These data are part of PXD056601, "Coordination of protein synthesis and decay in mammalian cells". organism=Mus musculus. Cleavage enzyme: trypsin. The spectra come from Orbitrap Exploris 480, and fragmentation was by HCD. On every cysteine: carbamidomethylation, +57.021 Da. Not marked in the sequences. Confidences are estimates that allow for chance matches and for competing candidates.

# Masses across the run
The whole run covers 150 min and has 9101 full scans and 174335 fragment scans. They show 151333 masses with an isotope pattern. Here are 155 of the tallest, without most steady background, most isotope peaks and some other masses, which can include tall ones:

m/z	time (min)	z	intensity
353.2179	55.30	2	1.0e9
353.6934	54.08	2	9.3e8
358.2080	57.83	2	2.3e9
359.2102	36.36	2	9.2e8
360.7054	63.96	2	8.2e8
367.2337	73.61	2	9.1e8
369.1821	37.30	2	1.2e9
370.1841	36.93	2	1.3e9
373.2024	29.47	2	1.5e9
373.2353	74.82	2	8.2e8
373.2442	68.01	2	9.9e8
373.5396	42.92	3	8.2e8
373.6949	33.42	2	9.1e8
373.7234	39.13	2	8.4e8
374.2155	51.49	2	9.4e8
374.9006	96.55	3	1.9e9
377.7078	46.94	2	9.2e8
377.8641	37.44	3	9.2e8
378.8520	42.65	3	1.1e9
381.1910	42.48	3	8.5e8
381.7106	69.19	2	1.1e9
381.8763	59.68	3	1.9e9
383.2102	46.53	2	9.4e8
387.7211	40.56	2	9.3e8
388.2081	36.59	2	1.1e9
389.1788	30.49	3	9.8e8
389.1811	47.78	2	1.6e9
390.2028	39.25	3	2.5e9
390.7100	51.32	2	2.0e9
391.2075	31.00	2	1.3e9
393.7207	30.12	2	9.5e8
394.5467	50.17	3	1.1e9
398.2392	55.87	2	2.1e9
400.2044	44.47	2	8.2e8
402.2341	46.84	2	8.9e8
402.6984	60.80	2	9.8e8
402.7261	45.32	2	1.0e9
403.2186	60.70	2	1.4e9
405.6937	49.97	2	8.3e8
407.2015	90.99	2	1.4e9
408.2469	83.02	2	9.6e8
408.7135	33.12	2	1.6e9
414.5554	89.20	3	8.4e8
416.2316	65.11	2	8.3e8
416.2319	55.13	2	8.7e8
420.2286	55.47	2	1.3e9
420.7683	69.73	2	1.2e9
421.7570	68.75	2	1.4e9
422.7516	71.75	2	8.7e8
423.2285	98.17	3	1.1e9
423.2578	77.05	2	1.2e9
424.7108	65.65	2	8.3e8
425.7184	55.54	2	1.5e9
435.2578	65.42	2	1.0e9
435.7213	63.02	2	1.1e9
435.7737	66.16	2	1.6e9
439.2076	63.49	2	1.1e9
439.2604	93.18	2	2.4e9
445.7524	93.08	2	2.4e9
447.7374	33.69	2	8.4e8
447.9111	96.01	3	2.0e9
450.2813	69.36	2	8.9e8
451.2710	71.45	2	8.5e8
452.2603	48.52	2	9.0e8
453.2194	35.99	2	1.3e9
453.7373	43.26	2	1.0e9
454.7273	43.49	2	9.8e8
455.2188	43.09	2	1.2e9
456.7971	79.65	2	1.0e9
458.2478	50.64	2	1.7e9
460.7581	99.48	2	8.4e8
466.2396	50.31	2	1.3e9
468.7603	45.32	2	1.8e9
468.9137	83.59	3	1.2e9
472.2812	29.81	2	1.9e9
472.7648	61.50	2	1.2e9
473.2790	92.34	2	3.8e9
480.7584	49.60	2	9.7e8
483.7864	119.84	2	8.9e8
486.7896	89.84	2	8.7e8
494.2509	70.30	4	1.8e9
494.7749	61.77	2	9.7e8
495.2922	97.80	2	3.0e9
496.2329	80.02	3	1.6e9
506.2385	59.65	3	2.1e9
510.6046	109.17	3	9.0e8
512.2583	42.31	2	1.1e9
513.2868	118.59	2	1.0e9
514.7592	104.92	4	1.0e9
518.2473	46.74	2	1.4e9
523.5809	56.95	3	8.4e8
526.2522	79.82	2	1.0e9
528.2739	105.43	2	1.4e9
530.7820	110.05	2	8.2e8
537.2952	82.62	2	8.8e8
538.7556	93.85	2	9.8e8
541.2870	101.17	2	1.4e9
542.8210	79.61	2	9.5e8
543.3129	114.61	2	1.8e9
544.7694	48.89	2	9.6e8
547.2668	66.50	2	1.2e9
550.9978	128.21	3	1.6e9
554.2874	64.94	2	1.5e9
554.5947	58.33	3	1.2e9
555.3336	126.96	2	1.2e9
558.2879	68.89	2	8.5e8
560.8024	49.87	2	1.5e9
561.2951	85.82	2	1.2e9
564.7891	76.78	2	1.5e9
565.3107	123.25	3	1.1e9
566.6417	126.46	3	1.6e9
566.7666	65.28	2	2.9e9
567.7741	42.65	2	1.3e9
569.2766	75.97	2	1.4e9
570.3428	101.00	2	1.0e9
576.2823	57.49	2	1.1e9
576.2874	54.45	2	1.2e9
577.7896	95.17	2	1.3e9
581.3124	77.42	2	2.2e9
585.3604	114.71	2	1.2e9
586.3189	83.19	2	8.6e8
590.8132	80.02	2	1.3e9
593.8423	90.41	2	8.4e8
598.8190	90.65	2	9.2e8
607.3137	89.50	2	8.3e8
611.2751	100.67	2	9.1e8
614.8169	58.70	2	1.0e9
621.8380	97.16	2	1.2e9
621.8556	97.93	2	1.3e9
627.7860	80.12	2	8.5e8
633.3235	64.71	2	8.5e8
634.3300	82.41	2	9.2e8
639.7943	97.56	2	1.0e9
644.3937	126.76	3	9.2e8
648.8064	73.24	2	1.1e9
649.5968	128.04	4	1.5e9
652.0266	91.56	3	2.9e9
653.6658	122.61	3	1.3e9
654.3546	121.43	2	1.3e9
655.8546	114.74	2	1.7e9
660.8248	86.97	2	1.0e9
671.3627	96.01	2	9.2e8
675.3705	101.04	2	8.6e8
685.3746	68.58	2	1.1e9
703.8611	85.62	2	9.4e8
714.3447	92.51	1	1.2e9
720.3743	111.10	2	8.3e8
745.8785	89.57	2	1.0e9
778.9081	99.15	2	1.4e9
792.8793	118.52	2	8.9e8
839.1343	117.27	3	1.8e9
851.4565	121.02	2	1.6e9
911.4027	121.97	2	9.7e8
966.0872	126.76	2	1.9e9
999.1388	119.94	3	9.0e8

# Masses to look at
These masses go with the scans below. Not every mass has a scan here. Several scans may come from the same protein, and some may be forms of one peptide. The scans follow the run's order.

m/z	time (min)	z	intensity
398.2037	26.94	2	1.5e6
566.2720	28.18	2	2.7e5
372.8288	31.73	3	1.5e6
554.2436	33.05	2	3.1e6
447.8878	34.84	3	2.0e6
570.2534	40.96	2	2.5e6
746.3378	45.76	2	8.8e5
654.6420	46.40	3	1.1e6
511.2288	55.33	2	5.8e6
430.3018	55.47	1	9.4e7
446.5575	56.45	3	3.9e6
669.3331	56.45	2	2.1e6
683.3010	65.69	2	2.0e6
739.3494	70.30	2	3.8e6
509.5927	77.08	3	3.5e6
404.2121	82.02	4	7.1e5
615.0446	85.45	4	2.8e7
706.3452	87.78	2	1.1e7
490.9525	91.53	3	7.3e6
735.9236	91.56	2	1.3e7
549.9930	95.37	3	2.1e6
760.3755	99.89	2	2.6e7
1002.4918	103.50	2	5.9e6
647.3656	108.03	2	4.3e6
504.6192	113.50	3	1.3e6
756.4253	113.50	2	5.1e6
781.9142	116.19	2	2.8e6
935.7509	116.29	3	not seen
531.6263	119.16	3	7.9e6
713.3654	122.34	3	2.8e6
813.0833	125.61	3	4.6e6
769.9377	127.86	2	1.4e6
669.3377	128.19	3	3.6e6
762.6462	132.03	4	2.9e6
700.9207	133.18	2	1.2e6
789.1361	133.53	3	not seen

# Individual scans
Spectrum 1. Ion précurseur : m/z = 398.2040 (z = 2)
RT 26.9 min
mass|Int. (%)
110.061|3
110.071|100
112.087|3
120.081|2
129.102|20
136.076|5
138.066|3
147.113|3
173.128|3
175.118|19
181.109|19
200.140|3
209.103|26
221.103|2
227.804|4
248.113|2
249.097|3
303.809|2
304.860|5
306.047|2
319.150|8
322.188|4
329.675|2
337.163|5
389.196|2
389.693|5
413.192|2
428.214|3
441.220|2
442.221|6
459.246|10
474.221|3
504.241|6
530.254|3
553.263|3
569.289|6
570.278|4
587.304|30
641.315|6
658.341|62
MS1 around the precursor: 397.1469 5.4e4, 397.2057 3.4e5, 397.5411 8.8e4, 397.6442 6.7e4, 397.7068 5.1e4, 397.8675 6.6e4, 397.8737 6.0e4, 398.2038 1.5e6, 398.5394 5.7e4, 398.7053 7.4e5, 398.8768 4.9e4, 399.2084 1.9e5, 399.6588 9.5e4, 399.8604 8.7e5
Putative IDs:
#1 HAIPDDK, 95%
Interpreted peaks: {"110.071": "H immonium", "658.341": "y6", "587.304": "y5", "209.103": "b2", "129.102": "y1-H2O", "181.109": "a2", "641.315": "y6-NH3", "569.289": "y5-H2O", "389.693": "precursor-NH3++", "322.188": "b3", "570.278": "y5-NH3", "147.113": "y1", "474.221": "y4", "389.196": "precursor-H2O++", "329.675": "y6++"}

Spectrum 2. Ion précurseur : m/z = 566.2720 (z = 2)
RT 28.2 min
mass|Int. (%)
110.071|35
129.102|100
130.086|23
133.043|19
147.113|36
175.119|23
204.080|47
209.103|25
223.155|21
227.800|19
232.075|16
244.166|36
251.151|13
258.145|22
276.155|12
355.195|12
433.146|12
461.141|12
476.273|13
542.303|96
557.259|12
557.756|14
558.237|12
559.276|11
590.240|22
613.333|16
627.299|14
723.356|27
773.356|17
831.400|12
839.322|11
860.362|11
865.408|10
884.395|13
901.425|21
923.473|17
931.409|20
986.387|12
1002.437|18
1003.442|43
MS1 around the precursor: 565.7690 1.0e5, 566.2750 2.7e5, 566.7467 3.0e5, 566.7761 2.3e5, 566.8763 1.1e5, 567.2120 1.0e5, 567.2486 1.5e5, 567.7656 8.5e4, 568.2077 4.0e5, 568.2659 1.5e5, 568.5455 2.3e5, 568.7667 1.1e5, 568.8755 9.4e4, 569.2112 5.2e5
Putative IDs:
#1 KGDSSDPAAQR, 90%
Interpreted peaks: {"542.303": "y5", "1003.442": "y10", "175.119": "y1", "590.240": "b6", "557.756": "precursor-NH3++", "831.400": "y8"}
Another precursor seems to contribute: CAQCHTVEK/2 at m/z 566.75, with y1 147.113, b2 232.075, y2 276.155, y4 476.273, y5 613.333, y6 773.356, b8 986.387

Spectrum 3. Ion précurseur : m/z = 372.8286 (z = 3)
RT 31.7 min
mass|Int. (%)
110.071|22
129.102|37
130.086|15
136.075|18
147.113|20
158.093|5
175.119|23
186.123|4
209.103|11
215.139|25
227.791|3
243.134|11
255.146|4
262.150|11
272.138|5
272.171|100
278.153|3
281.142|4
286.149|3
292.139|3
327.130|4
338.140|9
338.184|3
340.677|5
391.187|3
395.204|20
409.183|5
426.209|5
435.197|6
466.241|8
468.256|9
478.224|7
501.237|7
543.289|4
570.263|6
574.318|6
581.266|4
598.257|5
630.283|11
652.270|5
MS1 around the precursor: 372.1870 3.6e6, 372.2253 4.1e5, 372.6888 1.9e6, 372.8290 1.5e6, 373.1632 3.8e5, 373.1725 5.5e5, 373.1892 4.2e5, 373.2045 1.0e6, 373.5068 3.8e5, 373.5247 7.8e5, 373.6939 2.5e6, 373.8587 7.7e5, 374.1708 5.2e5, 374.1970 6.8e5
Putative IDs:
#1 GPHMSESESR, 98%
Interpreted peaks: {"175.119": "y1", "110.071": "H immonium", "262.150": "y2", "478.224": "y4", "158.093": "y1-NH3", "391.187": "y3", "292.139": "b3"}
Another precursor seems to contribute: AHEAQDAGYR/3 at m/z 373.17, with b2 209.103, y2 338.184, y3 395.204, b4 409.183, y4 466.241, y5 581.266, b6 652.270

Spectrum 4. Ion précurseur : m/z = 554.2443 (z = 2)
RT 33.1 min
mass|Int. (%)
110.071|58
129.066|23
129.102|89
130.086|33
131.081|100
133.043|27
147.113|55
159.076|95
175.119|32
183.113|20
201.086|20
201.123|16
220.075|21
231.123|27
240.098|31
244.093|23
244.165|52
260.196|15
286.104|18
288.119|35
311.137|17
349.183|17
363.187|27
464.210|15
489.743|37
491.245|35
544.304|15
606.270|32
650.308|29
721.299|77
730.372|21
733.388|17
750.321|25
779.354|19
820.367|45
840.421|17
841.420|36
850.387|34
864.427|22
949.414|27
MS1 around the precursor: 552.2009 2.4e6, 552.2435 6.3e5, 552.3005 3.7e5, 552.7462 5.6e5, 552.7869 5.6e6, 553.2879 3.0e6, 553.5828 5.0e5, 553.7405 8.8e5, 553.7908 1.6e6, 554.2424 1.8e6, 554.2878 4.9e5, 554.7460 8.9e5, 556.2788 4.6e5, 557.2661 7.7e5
Putative IDs:
#1 SAEVDDGASEK, 99%
Interpreted peaks: {"131.081": "a2", "159.076": "b2", "129.102": "y1-H2O", "721.299": "y7", "147.113": "y1", "820.367": "y8", "491.245": "y5", "288.119": "b3", "130.086": "y1-NH3", "606.270": "y6", "949.414": "y9", "363.187": "y3", "129.066": "internal-GA", "244.093": "internal-DGA", "201.086": "internal-AE"}

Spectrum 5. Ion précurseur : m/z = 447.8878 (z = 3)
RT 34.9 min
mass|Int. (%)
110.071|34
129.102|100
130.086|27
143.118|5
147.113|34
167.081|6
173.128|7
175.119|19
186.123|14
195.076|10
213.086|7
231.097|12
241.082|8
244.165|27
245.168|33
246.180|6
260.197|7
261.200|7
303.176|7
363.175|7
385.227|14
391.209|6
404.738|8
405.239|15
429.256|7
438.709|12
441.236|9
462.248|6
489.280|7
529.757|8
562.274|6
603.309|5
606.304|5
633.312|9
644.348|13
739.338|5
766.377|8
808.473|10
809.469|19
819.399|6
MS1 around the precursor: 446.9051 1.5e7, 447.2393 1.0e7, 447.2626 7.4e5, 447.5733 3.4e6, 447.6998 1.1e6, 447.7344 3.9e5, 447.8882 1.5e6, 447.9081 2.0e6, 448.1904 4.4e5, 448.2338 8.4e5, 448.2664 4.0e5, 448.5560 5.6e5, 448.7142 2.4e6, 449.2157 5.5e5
Putative IDs:
#1 GSLQHSDQSVQR, 90%
Interpreted peaks: {"110.071": "H immonium", "175.119": "y1", "385.227": "y3-NH3", "303.176": "y2", "489.280": "y4", "819.399": "y7"}

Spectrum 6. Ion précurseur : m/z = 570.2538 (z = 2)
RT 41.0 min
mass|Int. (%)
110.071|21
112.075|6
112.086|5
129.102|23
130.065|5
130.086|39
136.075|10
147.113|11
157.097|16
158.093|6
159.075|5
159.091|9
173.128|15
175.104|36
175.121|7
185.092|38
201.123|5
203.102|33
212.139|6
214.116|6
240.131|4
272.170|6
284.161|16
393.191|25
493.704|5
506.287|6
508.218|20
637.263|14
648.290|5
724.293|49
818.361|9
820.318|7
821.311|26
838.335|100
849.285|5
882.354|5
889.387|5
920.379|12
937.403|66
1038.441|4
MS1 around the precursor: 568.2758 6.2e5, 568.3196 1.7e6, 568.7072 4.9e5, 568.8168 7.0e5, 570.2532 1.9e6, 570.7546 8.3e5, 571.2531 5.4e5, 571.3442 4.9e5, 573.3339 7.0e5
Putative IDs:
#1 TTVNSEDSMR, 99%
Interpreted peaks: {"838.335": "y7", "937.403": "y8", "724.293": "y6", "185.092": "b2-H2O", "203.102": "b2", "821.311": "y7-NH3", "393.191": "y3", "508.218": "y4", "284.161": "b3-H2O", "173.128": "internal-TV-CO", "637.263": "y5", "920.379": "y8-NH3", "175.121": "y1", "820.318": "y7-H2O", "214.116": "internal-VN", "158.093": "y1-NH3", "201.123": "internal-TV", "112.086": "R-NH3 immonium"}

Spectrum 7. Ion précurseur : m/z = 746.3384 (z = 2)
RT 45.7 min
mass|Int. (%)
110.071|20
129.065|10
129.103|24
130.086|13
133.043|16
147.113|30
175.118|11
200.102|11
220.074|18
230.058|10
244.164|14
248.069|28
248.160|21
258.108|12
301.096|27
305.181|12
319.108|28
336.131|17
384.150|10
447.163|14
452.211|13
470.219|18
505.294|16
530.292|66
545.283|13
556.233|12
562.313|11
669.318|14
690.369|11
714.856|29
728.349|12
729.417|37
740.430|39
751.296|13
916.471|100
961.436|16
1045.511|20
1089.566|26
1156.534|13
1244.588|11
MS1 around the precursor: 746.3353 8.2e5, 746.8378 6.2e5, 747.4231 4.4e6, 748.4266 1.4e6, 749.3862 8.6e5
Putative IDs:
#1 CSAQEPEQSNITK, 99%
Interpreted peaks: {"916.471": "y8", "147.113": "y1", "248.069": "b2", "319.108": "b3", "301.096": "b3-H2O", "129.103": "y1-H2O", "248.160": "y2", "1045.511": "y9", "220.074": "a2", "133.043": "a1", "669.318": "internal-PEQSNI", "447.163": "b4", "130.086": "y1-NH3", "545.283": "y5-NH3", "1156.534": "y10-NH3", "258.108": "internal-QE", "556.233": "internal-PEQSN", "562.313": "y5", "690.369": "y6", "1244.588": "y11", "200.102": "internal-AQ", "230.058": "b2-H2O"}

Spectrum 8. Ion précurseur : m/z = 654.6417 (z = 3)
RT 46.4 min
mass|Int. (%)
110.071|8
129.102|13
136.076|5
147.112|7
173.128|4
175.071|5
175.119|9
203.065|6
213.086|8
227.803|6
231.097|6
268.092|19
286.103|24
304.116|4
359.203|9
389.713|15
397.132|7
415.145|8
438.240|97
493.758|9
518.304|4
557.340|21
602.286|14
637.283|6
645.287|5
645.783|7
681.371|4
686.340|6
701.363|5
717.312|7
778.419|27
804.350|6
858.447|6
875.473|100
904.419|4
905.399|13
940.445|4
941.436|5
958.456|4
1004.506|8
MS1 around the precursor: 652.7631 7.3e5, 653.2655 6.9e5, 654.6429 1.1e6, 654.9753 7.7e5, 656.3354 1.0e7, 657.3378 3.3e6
Putative IDs:
#1 KGTENGVNGTVTSN(deam)GADSPR, 90%
Interpreted peaks: {"602.286": "y6", "905.399": "y9", "359.203": "y3", "175.119": "y1", "717.312": "y7", "804.350": "y8", "686.340": "b7", "941.436": "b10-NH3", "958.456": "b10", "940.445": "b10-H2O"}

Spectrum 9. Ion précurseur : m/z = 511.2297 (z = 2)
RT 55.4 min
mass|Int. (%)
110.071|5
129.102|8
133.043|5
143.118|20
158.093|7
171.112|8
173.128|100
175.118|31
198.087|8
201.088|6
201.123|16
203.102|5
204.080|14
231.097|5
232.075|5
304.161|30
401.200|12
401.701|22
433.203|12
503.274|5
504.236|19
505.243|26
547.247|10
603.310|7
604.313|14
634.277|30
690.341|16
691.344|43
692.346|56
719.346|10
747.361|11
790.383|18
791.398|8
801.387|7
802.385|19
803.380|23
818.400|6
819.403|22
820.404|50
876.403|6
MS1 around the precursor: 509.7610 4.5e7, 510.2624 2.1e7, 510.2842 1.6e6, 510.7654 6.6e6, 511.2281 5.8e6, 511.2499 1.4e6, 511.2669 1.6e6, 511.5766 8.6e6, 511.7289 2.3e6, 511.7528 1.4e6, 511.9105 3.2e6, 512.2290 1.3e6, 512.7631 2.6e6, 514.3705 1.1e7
Putative IDs:
#1 CAASEAWAR, 90%
Interpreted peaks: {"175.118": "y1", "790.383": "y7", "204.080": "a2", "719.346": "y6", "158.093": "y1-NH3", "133.043": "a1", "232.075": "b2", "503.274": "y4"}
Another precursor seems to contribute: AVTEQGAELSNEER/3 at m/z 511.58, with b2 171.112, y2 304.161, b4 401.200, y3 433.203, y4 547.247, y5 634.277, y6 747.361, y7 876.403

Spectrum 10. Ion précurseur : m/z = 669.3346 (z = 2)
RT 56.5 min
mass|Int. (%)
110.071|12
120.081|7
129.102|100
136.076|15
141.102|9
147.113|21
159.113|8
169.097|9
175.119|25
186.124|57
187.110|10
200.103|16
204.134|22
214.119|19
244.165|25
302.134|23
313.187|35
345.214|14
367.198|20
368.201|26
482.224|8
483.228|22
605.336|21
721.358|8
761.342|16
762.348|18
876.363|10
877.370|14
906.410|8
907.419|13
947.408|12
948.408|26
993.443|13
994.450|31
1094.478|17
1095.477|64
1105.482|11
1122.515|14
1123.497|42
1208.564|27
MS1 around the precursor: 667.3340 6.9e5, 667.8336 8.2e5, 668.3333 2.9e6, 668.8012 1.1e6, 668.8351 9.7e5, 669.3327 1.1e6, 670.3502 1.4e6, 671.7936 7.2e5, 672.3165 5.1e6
Putative IDs:
#1 SKDDSPSYLPTK, 90%
Interpreted peaks: {"129.102": "y1-H2O", "147.113": "y1", "136.076": "Y immonium", "1122.515": "y10", "345.214": "y3", "993.443": "b9"}

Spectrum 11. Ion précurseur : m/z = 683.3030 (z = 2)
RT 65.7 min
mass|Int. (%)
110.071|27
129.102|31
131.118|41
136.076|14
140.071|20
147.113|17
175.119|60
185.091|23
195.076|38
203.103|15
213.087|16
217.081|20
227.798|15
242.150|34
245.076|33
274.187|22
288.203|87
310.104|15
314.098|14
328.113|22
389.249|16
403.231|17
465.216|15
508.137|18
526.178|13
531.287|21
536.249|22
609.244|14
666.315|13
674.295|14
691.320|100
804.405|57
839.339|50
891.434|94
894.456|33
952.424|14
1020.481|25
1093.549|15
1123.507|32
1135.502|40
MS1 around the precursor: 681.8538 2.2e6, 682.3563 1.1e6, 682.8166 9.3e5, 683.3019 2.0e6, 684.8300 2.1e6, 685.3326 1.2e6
Putative IDs:
#1 ETDESLCQDIR, 99%
Interpreted peaks: {"691.320": "y5", "891.434": "y7", "288.203": "y2", "175.119": "y1", "804.405": "y6", "1135.502": "y9", "245.076": "internal-DE", "1020.481": "y8", "328.113": "b3-H2O", "531.287": "y4", "217.081": "internal-TD", "403.231": "y3", "213.087": "b2-H2O", "203.103": "a2", "674.295": "precursor-H2O++"}

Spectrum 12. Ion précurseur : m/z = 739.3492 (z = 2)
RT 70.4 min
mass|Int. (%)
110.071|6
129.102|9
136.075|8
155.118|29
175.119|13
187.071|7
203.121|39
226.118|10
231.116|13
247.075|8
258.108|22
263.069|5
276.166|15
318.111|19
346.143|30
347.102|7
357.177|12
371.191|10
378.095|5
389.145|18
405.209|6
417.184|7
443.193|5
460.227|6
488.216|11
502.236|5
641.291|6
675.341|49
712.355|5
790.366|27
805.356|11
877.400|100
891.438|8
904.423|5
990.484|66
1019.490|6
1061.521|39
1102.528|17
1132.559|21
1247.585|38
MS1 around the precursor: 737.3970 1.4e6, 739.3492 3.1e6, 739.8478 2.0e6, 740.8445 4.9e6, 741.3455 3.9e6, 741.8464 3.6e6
Putative IDs:
#1 VMDAALSDGNVETR, 99%
Interpreted peaks: {"877.400": "y8", "990.484": "y9", "675.341": "y6", "1061.521": "y10", "203.121": "a2", "1247.585": "y12", "346.143": "b3", "790.366": "y7", "258.108": "internal-DAA", "1132.559": "y11", "318.111": "internal-MDA", "276.166": "y2", "175.119": "y1", "231.116": "b2", "488.216": "b5", "371.191": "internal-DAAL", "247.075": "internal-MD", "187.071": "internal-DA", "417.184": "b4", "405.209": "y3"}
Another precursor seems to contribute: M(ox)DDPTVNWSNER/2 at m/z 740.31, with b2 263.069, b3 378.095, y6 805.356, y7 904.423, y9 1102.528

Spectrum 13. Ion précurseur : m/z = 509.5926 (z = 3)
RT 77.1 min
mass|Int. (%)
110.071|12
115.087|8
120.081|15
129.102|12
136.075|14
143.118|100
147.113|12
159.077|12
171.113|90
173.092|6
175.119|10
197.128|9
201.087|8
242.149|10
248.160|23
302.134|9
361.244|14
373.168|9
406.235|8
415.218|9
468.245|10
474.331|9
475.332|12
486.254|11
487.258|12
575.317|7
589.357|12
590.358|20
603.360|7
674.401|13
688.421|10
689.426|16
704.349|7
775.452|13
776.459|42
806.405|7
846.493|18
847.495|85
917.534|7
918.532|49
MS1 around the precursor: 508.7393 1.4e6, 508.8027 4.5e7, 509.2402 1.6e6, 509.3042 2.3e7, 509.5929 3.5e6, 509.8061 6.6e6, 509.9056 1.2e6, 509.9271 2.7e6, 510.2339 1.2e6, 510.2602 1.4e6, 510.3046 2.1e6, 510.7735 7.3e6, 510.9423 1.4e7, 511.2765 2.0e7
Putative IDs:
#1 EAAEVSEHAIMLAR, 90%
Interpreted peaks: {"674.401": "y6", "110.071": "H immonium", "175.119": "y1", "201.087": "b2", "406.235": "y7++", "603.360": "y5", "173.092": "a2"}
Another precursor seems to contribute: VAASVDLITK/2 at m/z 508.80, with y1 147.113, b2 171.113, b3 242.149, y2 248.160, y3 361.244, y4 474.331, y5 589.357, y6 688.421, y7 775.452, y8 846.493, y9 917.534

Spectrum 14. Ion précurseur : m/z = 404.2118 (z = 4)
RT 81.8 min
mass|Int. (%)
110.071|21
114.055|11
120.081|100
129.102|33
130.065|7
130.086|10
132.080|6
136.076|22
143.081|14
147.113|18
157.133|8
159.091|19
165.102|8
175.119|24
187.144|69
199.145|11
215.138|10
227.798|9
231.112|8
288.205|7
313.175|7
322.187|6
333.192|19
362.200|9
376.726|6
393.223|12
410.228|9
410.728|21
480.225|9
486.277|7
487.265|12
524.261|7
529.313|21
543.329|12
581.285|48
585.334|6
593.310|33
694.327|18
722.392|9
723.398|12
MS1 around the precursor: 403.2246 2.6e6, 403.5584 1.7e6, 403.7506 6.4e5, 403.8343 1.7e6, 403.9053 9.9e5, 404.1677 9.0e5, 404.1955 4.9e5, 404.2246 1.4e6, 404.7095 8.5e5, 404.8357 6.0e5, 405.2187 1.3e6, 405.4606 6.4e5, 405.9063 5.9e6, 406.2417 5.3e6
Putative IDs:
#1 AAAATAPPSPGPAQPGPR, 60%
#2 another sequence or form, 40%
Interpreted peaks: {"175.119": "y1", "143.081": "b2", "722.392": "y7", "165.102": "y3++", "313.175": "y6++"}

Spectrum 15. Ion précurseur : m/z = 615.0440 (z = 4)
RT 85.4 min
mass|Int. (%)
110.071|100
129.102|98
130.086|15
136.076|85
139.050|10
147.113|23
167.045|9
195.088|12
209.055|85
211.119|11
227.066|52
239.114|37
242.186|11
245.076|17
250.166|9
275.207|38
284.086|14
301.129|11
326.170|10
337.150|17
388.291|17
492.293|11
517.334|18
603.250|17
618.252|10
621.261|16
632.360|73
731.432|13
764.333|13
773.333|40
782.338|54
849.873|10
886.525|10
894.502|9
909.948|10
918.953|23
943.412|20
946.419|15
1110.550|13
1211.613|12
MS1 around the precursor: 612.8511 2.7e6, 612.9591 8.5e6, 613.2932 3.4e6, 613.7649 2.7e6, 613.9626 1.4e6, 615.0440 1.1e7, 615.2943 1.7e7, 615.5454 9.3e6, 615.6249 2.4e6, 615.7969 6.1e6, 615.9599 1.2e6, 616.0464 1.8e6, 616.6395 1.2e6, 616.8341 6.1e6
Putative IDs:
#1 EN(-nh3)GVTHPIDYHTTDYVDEIKK, 75%
#2 another sequence or form, 25%
Interpreted peaks: {"110.071": "H immonium", "129.102": "y1-H2O", "136.076": "Y immonium", "209.055": "b2-H2O", "632.360": "y5", "782.338": "b14++", "227.066": "b2", "773.333": "b14-H2O++", "275.207": "y2", "239.114": "internal-TH", "147.113": "y1", "918.953": "y15++", "517.334": "y4", "388.291": "y3", "603.250": "b6-H2O", "245.076": "internal-DE", "621.261": "b6", "130.086": "y1-NH3", "946.419": "b9", "284.086": "b3", "731.432": "y6", "1211.613": "y10", "301.129": "internal-YH", "211.119": "internal-TH-CO", "242.186": "internal-IK", "326.170": "internal-PID", "909.948": "y15-H2O++", "250.166": "y4-H2O++"}

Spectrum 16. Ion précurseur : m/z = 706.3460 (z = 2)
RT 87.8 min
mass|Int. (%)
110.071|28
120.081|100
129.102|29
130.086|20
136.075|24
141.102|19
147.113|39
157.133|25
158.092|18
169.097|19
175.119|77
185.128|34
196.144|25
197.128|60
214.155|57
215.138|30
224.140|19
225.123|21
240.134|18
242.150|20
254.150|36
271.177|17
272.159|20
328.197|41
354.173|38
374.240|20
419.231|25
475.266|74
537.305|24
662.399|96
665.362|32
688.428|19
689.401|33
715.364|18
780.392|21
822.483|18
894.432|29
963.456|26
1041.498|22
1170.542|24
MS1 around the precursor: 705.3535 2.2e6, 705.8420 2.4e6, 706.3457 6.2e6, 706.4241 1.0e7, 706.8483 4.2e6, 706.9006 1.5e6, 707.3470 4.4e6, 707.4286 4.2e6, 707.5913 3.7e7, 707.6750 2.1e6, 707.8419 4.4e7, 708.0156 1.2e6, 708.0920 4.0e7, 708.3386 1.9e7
Putative IDs: unknown

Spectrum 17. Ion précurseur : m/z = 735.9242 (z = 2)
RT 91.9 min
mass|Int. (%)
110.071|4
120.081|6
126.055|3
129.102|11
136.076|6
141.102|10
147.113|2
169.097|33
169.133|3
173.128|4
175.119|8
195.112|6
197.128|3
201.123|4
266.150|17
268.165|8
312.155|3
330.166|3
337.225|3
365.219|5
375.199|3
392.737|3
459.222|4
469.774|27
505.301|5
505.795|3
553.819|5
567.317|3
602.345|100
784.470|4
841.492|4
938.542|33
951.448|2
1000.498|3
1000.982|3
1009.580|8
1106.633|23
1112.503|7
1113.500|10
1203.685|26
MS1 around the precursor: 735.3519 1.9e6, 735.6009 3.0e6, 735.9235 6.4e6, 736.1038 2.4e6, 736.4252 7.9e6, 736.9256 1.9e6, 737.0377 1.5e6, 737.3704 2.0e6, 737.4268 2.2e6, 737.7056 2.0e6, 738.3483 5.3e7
Putative IDs:
#1 PAVPPAPGPGQLTLR, 99%
Interpreted peaks: {"602.345": "y12++", "169.097": "b2", "938.542": "y9", "469.774": "y9++", "1203.685": "y12", "1106.633": "y11", "266.150": "internal-PPA", "141.102": "a2", "1009.580": "y10", "268.165": "b3", "175.119": "y1", "195.112": "internal-PP", "553.819": "y11++", "365.219": "b4", "841.492": "y8", "784.470": "y7", "197.128": "internal-VP", "169.133": "internal-VP-CO", "337.225": "a4", "392.737": "y7++"}

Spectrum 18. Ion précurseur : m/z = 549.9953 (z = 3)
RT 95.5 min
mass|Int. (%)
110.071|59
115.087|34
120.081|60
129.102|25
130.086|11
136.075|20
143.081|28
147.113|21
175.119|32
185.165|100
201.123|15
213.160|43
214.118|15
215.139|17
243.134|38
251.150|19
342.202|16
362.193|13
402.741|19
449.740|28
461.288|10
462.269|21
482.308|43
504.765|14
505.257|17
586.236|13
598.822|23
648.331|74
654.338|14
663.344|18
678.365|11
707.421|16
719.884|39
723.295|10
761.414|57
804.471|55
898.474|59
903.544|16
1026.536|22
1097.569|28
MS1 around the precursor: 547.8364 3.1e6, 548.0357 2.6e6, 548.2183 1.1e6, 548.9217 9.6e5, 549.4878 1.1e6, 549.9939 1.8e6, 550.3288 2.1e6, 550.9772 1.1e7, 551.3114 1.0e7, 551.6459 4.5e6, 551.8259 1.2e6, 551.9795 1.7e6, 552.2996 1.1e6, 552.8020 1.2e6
Putative IDs:
#1 AAAAPLHLVPPQPLPR, 90%
Interpreted peaks: {"110.071": "H immonium", "804.471": "y7", "482.308": "y4", "115.087": "a2", "175.119": "y1", "143.081": "b2", "402.741": "y7++", "903.544": "y8", "707.421": "y6", "214.118": "b3", "461.288": "internal-PLHL"}

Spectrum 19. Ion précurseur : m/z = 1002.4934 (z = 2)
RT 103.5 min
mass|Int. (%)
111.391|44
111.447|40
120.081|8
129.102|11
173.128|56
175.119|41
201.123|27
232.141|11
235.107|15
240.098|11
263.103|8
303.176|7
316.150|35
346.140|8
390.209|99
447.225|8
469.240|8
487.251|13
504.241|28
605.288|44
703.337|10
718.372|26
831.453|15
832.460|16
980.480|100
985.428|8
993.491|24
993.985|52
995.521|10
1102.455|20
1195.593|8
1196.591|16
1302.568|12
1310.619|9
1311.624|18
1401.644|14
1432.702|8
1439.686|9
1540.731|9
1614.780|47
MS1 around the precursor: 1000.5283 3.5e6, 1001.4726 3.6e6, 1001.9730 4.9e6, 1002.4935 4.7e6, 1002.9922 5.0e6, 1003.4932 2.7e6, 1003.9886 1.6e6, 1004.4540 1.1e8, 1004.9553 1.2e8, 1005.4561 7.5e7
Putative IDs:
#1 SFISHCGDLLTEEVIQR, 65%
#2 SVEPTHAPFMEKSRSGSR isolated at M+1, 5%
#3 another sequence or form, 30%
More than one peptide fits the precursor and some of the fragments.
Interpreted peaks for the first candidate: {"993.985": "precursor-NH3++", "175.119": "y1", "993.491": "precursor-H2O++", "235.107": "b2", "1432.702": "y12", "120.081": "F immonium", "303.176": "y2"}
Another precursor seems to contribute: TVDFTQDSNYLLTGGQDK/2 at m/z 1001.47, with b2 201.123, b3 316.150, y5 504.241, y6 605.288, y7 718.372, y8 831.453, y11 1195.593, y12 1310.619

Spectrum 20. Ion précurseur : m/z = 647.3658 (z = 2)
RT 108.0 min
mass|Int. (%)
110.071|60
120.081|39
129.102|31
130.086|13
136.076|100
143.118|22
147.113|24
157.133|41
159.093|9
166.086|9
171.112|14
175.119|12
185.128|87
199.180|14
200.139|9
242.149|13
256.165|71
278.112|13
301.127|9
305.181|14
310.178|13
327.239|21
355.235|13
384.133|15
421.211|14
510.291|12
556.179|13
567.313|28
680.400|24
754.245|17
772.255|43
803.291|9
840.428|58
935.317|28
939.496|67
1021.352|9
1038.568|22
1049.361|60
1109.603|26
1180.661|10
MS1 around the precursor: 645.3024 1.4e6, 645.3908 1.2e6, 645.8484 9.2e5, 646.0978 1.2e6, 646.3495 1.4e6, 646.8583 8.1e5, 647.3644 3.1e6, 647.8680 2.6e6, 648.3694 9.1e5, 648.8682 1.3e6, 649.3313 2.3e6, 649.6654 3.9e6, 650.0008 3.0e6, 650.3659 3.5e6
Putative IDs:
#1 LAAVVCLGSLYK, 99%
Interpreted peaks: {"136.076": "Y immonium", "185.128": "b2", "256.165": "b3", "939.496": "y8", "840.428": "y7", "157.133": "a2", "129.102": "y1-H2O", "567.313": "y5", "1109.603": "y10", "147.113": "y1", "680.400": "y6", "143.118": "internal-AV-CO", "1038.568": "y9", "327.239": "a4", "171.112": "internal-AV", "421.211": "internal-GSLY", "242.149": "internal-AAV", "355.235": "b4", "310.178": "y2", "130.086": "y1-NH3", "510.291": "y4"}

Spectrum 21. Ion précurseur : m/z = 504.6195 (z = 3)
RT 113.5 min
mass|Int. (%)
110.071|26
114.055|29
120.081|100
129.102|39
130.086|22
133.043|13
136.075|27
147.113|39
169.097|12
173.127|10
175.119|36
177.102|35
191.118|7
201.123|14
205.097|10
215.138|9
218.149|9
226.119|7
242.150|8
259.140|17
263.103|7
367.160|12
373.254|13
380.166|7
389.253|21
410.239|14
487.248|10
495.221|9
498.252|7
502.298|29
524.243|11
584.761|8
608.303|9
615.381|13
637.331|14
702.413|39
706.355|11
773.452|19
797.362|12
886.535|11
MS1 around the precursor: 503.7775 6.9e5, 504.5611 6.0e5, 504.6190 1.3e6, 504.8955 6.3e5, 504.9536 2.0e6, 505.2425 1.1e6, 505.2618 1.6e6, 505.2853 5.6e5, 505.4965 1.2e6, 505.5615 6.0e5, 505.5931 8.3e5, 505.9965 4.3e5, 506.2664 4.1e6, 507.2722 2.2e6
Putative IDs:
#1 ESPAIQLASLEVVR, 99%
Interpreted peaks: {"702.413": "y6", "175.119": "y1", "502.298": "y4", "773.452": "y7", "410.239": "internal-PAIQ", "615.381": "y5", "373.254": "y3", "367.160": "b4-H2O", "886.535": "y8", "608.303": "b6-H2O", "498.252": "b5"}

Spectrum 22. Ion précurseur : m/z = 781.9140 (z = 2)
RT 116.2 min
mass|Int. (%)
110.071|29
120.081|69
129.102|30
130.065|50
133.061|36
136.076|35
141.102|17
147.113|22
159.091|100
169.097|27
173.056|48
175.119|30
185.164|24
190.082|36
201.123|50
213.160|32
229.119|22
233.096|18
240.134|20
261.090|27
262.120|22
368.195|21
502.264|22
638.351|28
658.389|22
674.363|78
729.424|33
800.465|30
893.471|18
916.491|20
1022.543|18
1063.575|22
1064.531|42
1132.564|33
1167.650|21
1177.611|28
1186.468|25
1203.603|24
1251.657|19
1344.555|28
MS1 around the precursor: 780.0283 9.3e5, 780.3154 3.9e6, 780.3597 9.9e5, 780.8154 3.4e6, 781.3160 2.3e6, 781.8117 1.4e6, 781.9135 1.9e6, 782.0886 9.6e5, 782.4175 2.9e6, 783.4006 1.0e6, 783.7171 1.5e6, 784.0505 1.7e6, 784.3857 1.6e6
Putative IDs:
#1 LALDGATWADVFKR, 60%
#2 another sequence or form, 40%
Interpreted peaks: {"159.091": "W immonium", "120.081": "F immonium", "175.119": "y1", "1022.543": "y8"}

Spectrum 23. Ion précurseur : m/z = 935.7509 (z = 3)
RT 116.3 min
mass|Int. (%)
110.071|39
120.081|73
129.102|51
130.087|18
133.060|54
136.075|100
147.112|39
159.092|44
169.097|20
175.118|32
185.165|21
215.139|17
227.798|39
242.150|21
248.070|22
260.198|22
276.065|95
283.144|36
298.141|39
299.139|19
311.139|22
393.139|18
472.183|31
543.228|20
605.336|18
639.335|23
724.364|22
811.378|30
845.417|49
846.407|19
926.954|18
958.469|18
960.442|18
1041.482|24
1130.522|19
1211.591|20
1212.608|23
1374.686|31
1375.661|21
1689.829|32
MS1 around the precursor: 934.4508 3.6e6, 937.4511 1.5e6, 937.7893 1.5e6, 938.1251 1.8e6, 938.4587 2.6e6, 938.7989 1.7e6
Putative IDs:
#1 DCLTAYYNDPAFYEECKLEYLK, 90%
Interpreted peaks: {"136.075": "Y immonium", "276.065": "b2", "120.081": "F immonium", "129.102": "y1-H2O", "845.417": "y13++", "147.112": "y1", "283.144": "internal-FY-CO", "1689.829": "y13", "1374.686": "y10", "472.183": "b4-H2O", "1041.482": "y16++", "311.139": "internal-FY", "248.070": "a2", "260.198": "y2", "1211.591": "y9", "169.097": "internal-PA", "543.228": "b5-H2O", "393.139": "internal-YND", "130.087": "y1-NH3", "215.139": "internal-LT"}

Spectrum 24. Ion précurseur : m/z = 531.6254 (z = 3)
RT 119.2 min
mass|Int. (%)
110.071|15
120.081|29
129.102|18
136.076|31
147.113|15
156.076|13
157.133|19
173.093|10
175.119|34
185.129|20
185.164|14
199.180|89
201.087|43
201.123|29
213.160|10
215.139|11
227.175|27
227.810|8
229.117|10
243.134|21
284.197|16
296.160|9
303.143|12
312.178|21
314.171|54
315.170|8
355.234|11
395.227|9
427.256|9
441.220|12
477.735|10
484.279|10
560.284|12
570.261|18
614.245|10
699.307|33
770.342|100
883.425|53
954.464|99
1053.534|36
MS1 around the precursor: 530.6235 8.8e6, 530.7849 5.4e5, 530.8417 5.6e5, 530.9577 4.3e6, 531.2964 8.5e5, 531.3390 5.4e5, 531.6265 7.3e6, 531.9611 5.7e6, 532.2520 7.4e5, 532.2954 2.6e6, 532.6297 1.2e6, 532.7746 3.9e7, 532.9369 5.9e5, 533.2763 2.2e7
Putative IDs:
#1 LLEALVAIAEEEHR, 99%
Interpreted peaks: {"770.342": "y6", "954.464": "y8", "199.180": "a2", "314.171": "internal-LEA", "883.425": "y7", "201.087": "internal-EA", "1053.534": "y9", "175.119": "y1", "699.307": "y5", "227.175": "b2", "243.134": "internal-LE", "312.178": "y2", "185.129": "internal-AL", "157.133": "internal-AL-CO", "570.261": "y4", "284.197": "internal-ALV", "110.071": "H immonium", "185.164": "internal-LV-CO", "441.220": "y3", "355.234": "internal-ALVA", "215.139": "internal-LE-CO", "173.093": "internal-EA-CO", "213.160": "internal-LV", "477.735": "y8++", "427.256": "b4", "296.160": "internal-LEA-H2O"}

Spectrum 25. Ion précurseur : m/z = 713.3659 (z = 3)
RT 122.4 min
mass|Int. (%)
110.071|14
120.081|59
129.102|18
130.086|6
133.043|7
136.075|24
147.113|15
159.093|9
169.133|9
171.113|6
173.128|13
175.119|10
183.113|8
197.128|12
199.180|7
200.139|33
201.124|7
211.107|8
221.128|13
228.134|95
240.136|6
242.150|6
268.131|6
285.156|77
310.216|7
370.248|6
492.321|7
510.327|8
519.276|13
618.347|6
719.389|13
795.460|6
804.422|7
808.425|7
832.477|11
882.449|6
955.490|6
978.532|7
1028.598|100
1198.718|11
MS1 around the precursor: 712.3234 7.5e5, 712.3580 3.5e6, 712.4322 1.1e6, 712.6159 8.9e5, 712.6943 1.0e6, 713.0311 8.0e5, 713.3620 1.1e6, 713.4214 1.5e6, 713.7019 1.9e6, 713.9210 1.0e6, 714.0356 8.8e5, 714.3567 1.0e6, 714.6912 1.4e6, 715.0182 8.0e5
Putative IDs:
#1 LAQVADDGAFTAGLAQLSFDK, 60%
#2 another sequence or form, 40%
Interpreted peaks: {"120.081": "F immonium", "129.102": "y1-H2O", "147.113": "y1", "978.532": "y9", "808.425": "y7", "130.086": "y1-NH3"}
Another precursor seems to contribute: NLGIPVITVLGDSK/2 at m/z 713.42, with b2 228.134, b3 285.156, y5 519.276, y6 618.347, y7 719.389, y8 832.477, y10 1028.598

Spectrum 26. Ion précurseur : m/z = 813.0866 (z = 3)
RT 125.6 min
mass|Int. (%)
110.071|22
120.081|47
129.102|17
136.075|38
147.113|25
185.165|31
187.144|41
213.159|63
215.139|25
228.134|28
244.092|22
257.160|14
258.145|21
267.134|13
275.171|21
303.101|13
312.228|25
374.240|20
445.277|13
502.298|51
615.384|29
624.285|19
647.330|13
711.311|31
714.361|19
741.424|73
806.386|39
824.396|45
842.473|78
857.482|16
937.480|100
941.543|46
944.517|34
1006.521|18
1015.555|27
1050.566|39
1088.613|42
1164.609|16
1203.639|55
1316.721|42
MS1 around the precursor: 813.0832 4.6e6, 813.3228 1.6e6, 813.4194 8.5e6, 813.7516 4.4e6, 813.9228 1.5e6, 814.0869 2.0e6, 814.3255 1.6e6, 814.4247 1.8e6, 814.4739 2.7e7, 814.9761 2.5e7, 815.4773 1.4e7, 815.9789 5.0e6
Putative IDs:
#1 (ac)-MELAHSLLLNEEASNQLGAVQK, 99%
Interpreted peaks: {"937.480": "b8", "502.298": "y5", "824.396": "b7", "1050.566": "b9", "806.386": "b7-H2O", "944.517": "y9", "711.311": "b6", "615.384": "y6", "228.134": "internal-LN", "1015.555": "y10", "147.113": "y1", "110.071": "H immonium", "244.092": "internal-NE", "258.145": "y2-NH3", "275.171": "y2", "374.240": "y3", "624.285": "b5", "129.102": "y1-H2O", "1164.609": "b10", "857.482": "y8", "257.160": "y2-H2O", "303.101": "b2", "647.330": "b11++", "445.277": "y4"}

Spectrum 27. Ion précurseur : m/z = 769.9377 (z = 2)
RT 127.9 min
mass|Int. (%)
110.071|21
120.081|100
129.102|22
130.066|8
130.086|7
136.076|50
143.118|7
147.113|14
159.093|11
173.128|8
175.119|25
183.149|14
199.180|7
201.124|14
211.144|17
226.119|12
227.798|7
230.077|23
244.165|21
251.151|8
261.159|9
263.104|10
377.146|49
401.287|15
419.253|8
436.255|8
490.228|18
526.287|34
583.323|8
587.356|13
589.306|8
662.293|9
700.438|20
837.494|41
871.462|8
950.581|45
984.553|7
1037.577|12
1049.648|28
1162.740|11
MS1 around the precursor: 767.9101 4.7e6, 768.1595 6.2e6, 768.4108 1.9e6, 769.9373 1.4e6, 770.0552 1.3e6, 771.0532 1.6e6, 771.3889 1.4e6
Putative IDs:
#1 NDFLVLHLADLIR, 99%
Interpreted peaks: {"120.081": "F immonium", "377.146": "b3", "950.581": "y8", "837.494": "y7", "1049.648": "y9", "175.119": "y1", "230.077": "b2", "110.071": "H immonium", "700.438": "y6", "490.228": "b4", "401.287": "y3", "587.356": "y5", "1162.740": "y10", "263.104": "internal-DF", "261.159": "internal-FL", "419.253": "y7++", "589.306": "b5", "251.151": "internal-LH"}

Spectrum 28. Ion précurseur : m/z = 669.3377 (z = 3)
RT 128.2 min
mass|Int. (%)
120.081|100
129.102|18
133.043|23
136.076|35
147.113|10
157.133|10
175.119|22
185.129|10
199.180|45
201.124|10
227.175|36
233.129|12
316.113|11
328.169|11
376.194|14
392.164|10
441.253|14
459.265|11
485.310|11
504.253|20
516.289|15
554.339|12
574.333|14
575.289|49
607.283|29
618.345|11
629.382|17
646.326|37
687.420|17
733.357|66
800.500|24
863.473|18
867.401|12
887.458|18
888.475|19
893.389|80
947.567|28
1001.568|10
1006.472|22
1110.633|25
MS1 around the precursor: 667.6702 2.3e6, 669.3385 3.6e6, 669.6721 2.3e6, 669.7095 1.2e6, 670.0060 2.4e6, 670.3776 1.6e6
Putative IDs:
#1 IIMTIAEDLLCSAAQNSR, 99%
Interpreted peaks: {"893.389": "y8", "733.357": "y7", "575.289": "y5", "199.180": "a2", "646.326": "y6", "227.175": "b2", "133.043": "C(cam) immonium", "175.119": "y1", "1006.472": "y9", "504.253": "y4", "887.458": "b8", "376.194": "y3", "441.253": "b4-H2O", "554.339": "b5-H2O", "459.265": "b4", "316.113": "internal-AED", "185.129": "internal-IA", "157.133": "internal-IA-CO"}

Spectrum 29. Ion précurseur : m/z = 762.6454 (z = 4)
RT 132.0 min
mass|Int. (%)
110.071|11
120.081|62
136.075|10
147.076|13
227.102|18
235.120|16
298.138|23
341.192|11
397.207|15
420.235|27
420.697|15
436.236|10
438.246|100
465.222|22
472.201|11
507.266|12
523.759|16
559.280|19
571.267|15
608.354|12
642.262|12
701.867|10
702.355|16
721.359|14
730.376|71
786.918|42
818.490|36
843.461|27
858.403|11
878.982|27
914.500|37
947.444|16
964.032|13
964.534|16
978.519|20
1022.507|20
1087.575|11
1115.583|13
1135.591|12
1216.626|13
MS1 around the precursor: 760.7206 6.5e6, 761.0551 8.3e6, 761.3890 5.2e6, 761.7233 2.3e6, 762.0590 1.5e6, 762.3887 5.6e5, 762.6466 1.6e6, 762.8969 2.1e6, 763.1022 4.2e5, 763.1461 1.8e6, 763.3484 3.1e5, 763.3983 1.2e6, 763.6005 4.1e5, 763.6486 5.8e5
Putative IDs:
#1 SSPEAVTGFSSAVAALLGSVTHCPLGIPHGK, 99%
Interpreted peaks: {"438.246": "y4", "730.376": "y14++", "120.081": "F immonium", "786.918": "y15++", "914.500": "y18++", "818.490": "y8", "420.235": "y4-H2O", "843.461": "y16++", "878.982": "y17++", "298.138": "internal-PEA", "978.519": "y9", "227.102": "internal-PE", "964.534": "y19++ isotope", "235.120": "internal-PH", "571.267": "b6", "397.207": "internal-PEAV", "147.076": "a2", "1115.583": "y10", "964.032": "y19++", "1216.626": "y11", "608.354": "y6", "110.071": "H immonium", "858.403": "b9-H2O", "341.192": "y3", "472.201": "b5", "701.867": "y13++"}

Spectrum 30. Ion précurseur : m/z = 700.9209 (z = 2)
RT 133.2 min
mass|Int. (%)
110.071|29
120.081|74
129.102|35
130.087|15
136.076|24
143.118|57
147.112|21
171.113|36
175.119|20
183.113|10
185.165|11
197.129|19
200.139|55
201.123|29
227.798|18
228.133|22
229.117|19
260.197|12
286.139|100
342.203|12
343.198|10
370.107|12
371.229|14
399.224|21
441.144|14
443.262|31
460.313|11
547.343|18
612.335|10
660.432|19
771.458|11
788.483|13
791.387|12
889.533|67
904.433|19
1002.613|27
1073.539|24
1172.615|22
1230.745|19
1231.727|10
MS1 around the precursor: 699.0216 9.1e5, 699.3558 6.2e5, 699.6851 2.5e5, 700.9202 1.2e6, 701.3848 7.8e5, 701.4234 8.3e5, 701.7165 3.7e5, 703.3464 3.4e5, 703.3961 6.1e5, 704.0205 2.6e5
Putative IDs:
#1 AVDLLTQLSSILK, 99%
Interpreted peaks: {"286.139": "b3", "889.533": "y8", "143.118": "a2", "171.113": "b2", "129.102": "y1-H2O", "201.123": "internal-LS", "1002.613": "y9", "147.112": "y1", "399.224": "b4", "229.117": "internal-DL", "660.432": "y6", "547.343": "y5", "130.087": "y1-NH3", "371.229": "a4", "788.483": "y7", "260.197": "y2", "342.203": "internal-DLL", "771.458": "y7-NH3", "460.313": "y4", "343.198": "internal-LTQ", "183.113": "internal-LS-H2O"}

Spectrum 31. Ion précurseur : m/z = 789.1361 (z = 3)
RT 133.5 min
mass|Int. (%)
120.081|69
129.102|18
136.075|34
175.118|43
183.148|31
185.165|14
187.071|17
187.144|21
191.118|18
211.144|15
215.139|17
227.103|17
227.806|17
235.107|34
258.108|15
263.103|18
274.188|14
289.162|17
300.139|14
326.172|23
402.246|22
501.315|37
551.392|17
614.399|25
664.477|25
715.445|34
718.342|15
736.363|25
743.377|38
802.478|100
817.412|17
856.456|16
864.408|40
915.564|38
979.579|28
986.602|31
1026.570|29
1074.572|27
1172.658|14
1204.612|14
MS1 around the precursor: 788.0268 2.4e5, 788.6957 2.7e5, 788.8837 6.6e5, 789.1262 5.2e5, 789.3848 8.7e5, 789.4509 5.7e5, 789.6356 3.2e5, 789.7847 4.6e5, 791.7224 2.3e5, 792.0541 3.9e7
Putative IDs: none found
Part of the spectrum fits: KPLVIIAEDVDGEALSTLVLNR/3 at m/z 789.11, with y1 175.118, y2 289.162, y3 402.246, y4 501.315, b5 551.392, y5 614.399, b6 664.477, y6 715.445, y7 802.478, y8 915.564, b9 979.579, y9 986.602, y11 1172.658

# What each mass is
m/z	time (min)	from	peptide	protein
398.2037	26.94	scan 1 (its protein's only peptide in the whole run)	HAIPDDK	Ecel1 (rests on one peptide)
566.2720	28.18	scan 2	KGDSSDPAAQR	Ttf2
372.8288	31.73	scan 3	GPHMSESESR	Ttf2
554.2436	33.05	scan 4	SAEVDDGASEK	Heatr5a
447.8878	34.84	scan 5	GSLQHSDQSVQR	Ttf2
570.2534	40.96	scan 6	TTVNSEDSMR	Heatr5a
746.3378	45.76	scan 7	CSAQEPEQSNITK	Ttf2
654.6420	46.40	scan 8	KGTENGVNGTVTSN(deam)GADSPR	Tram1
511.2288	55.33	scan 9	CAASEAWAR	Heatr5a
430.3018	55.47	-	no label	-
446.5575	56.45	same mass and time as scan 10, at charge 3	SKDDSPSYLPTK	Heatr5a
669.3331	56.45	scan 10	SKDDSPSYLPTK	Heatr5a
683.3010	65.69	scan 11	ETDESLCQDIR	Heatr5a
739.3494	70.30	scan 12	VMDAALSDGNVETR	Heatr5a
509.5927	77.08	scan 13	EAAEVSEHAIMLAR	Heatr5a
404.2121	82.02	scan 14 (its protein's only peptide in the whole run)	AAAATAPPSPGPAQPGPR (uncertain)	Samd1, if the peptide is right (rests on one peptide)
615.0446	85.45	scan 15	EN(-nh3)GVTHPIDYHTTDYVDEIKK (uncertain)	Vat1, if the peptide is right
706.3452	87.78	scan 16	no label	-
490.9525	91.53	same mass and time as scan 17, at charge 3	PAVPPAPGPGQLTLR	Vat1
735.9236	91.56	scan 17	PAVPPAPGPGQLTLR	Vat1
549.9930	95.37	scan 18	AAAAPLHLVPPQPLPR	Ttf2
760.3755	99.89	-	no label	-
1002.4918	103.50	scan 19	SFISHCGDLLTEEVIQR (uncertain)	Heatr5a, if the peptide is right
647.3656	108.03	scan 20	LAAVVCLGSLYK	Heatr5a
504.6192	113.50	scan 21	ESPAIQLASLEVVR	Heatr5a
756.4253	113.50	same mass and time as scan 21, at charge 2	ESPAIQLASLEVVR	Heatr5a
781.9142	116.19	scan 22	LALDGATWADVFKR (uncertain)	Plbd2, if the peptide is right
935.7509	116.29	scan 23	DCLTAYYNDPAFYEECKLEYLK	Cmc1
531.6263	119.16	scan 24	LLEALVAIAEEEHR	Heatr5a
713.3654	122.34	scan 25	LAQVADDGAFTAGLAQLSFDK (uncertain)	Heatr5a, if the peptide is right
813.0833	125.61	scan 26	(ac)-MELAHSLLLNEEASNQLGAVQK	Heatr5a
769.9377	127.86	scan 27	NDFLVLHLADLIR	Heatr5a
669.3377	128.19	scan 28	IIMTIAEDLLCSAAQNSR	Heatr5a
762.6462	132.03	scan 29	SSPEAVTGFSSAVAALLGSVTHCPLGIPHGK	Heatr5a
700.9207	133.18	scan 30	AVDLLTQLSSILK	Heatr5a
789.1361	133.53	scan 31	no label	-

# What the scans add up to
- Scans 2, 3, 5, 7 and 18: 5 peptides of Transcription termination factor 2 (Ttf2, Q5NC05). These scans cover residues 229-238, 358-369, 380-390 and 445-473 of its 1138 residues.
- Scans 4, 6, 9, 10, 11, 12, 13, 20, 21, 24, 26, 27, 28, 29 and 30: 15 peptides of HEAT repeat-containing protein 5A (Heatr5a, Q5PRF0). These scans cover residues 1-22, 101-124, 394-407, 499-529, 532-549, 647-659, 872-880, 1098-1111, 1138-1148, 1258-1270, 1419-1428, 1618-1631, 1647-1657 and 1925-1938 of its 2038 residues. Scans 19 and 25 may belong here too.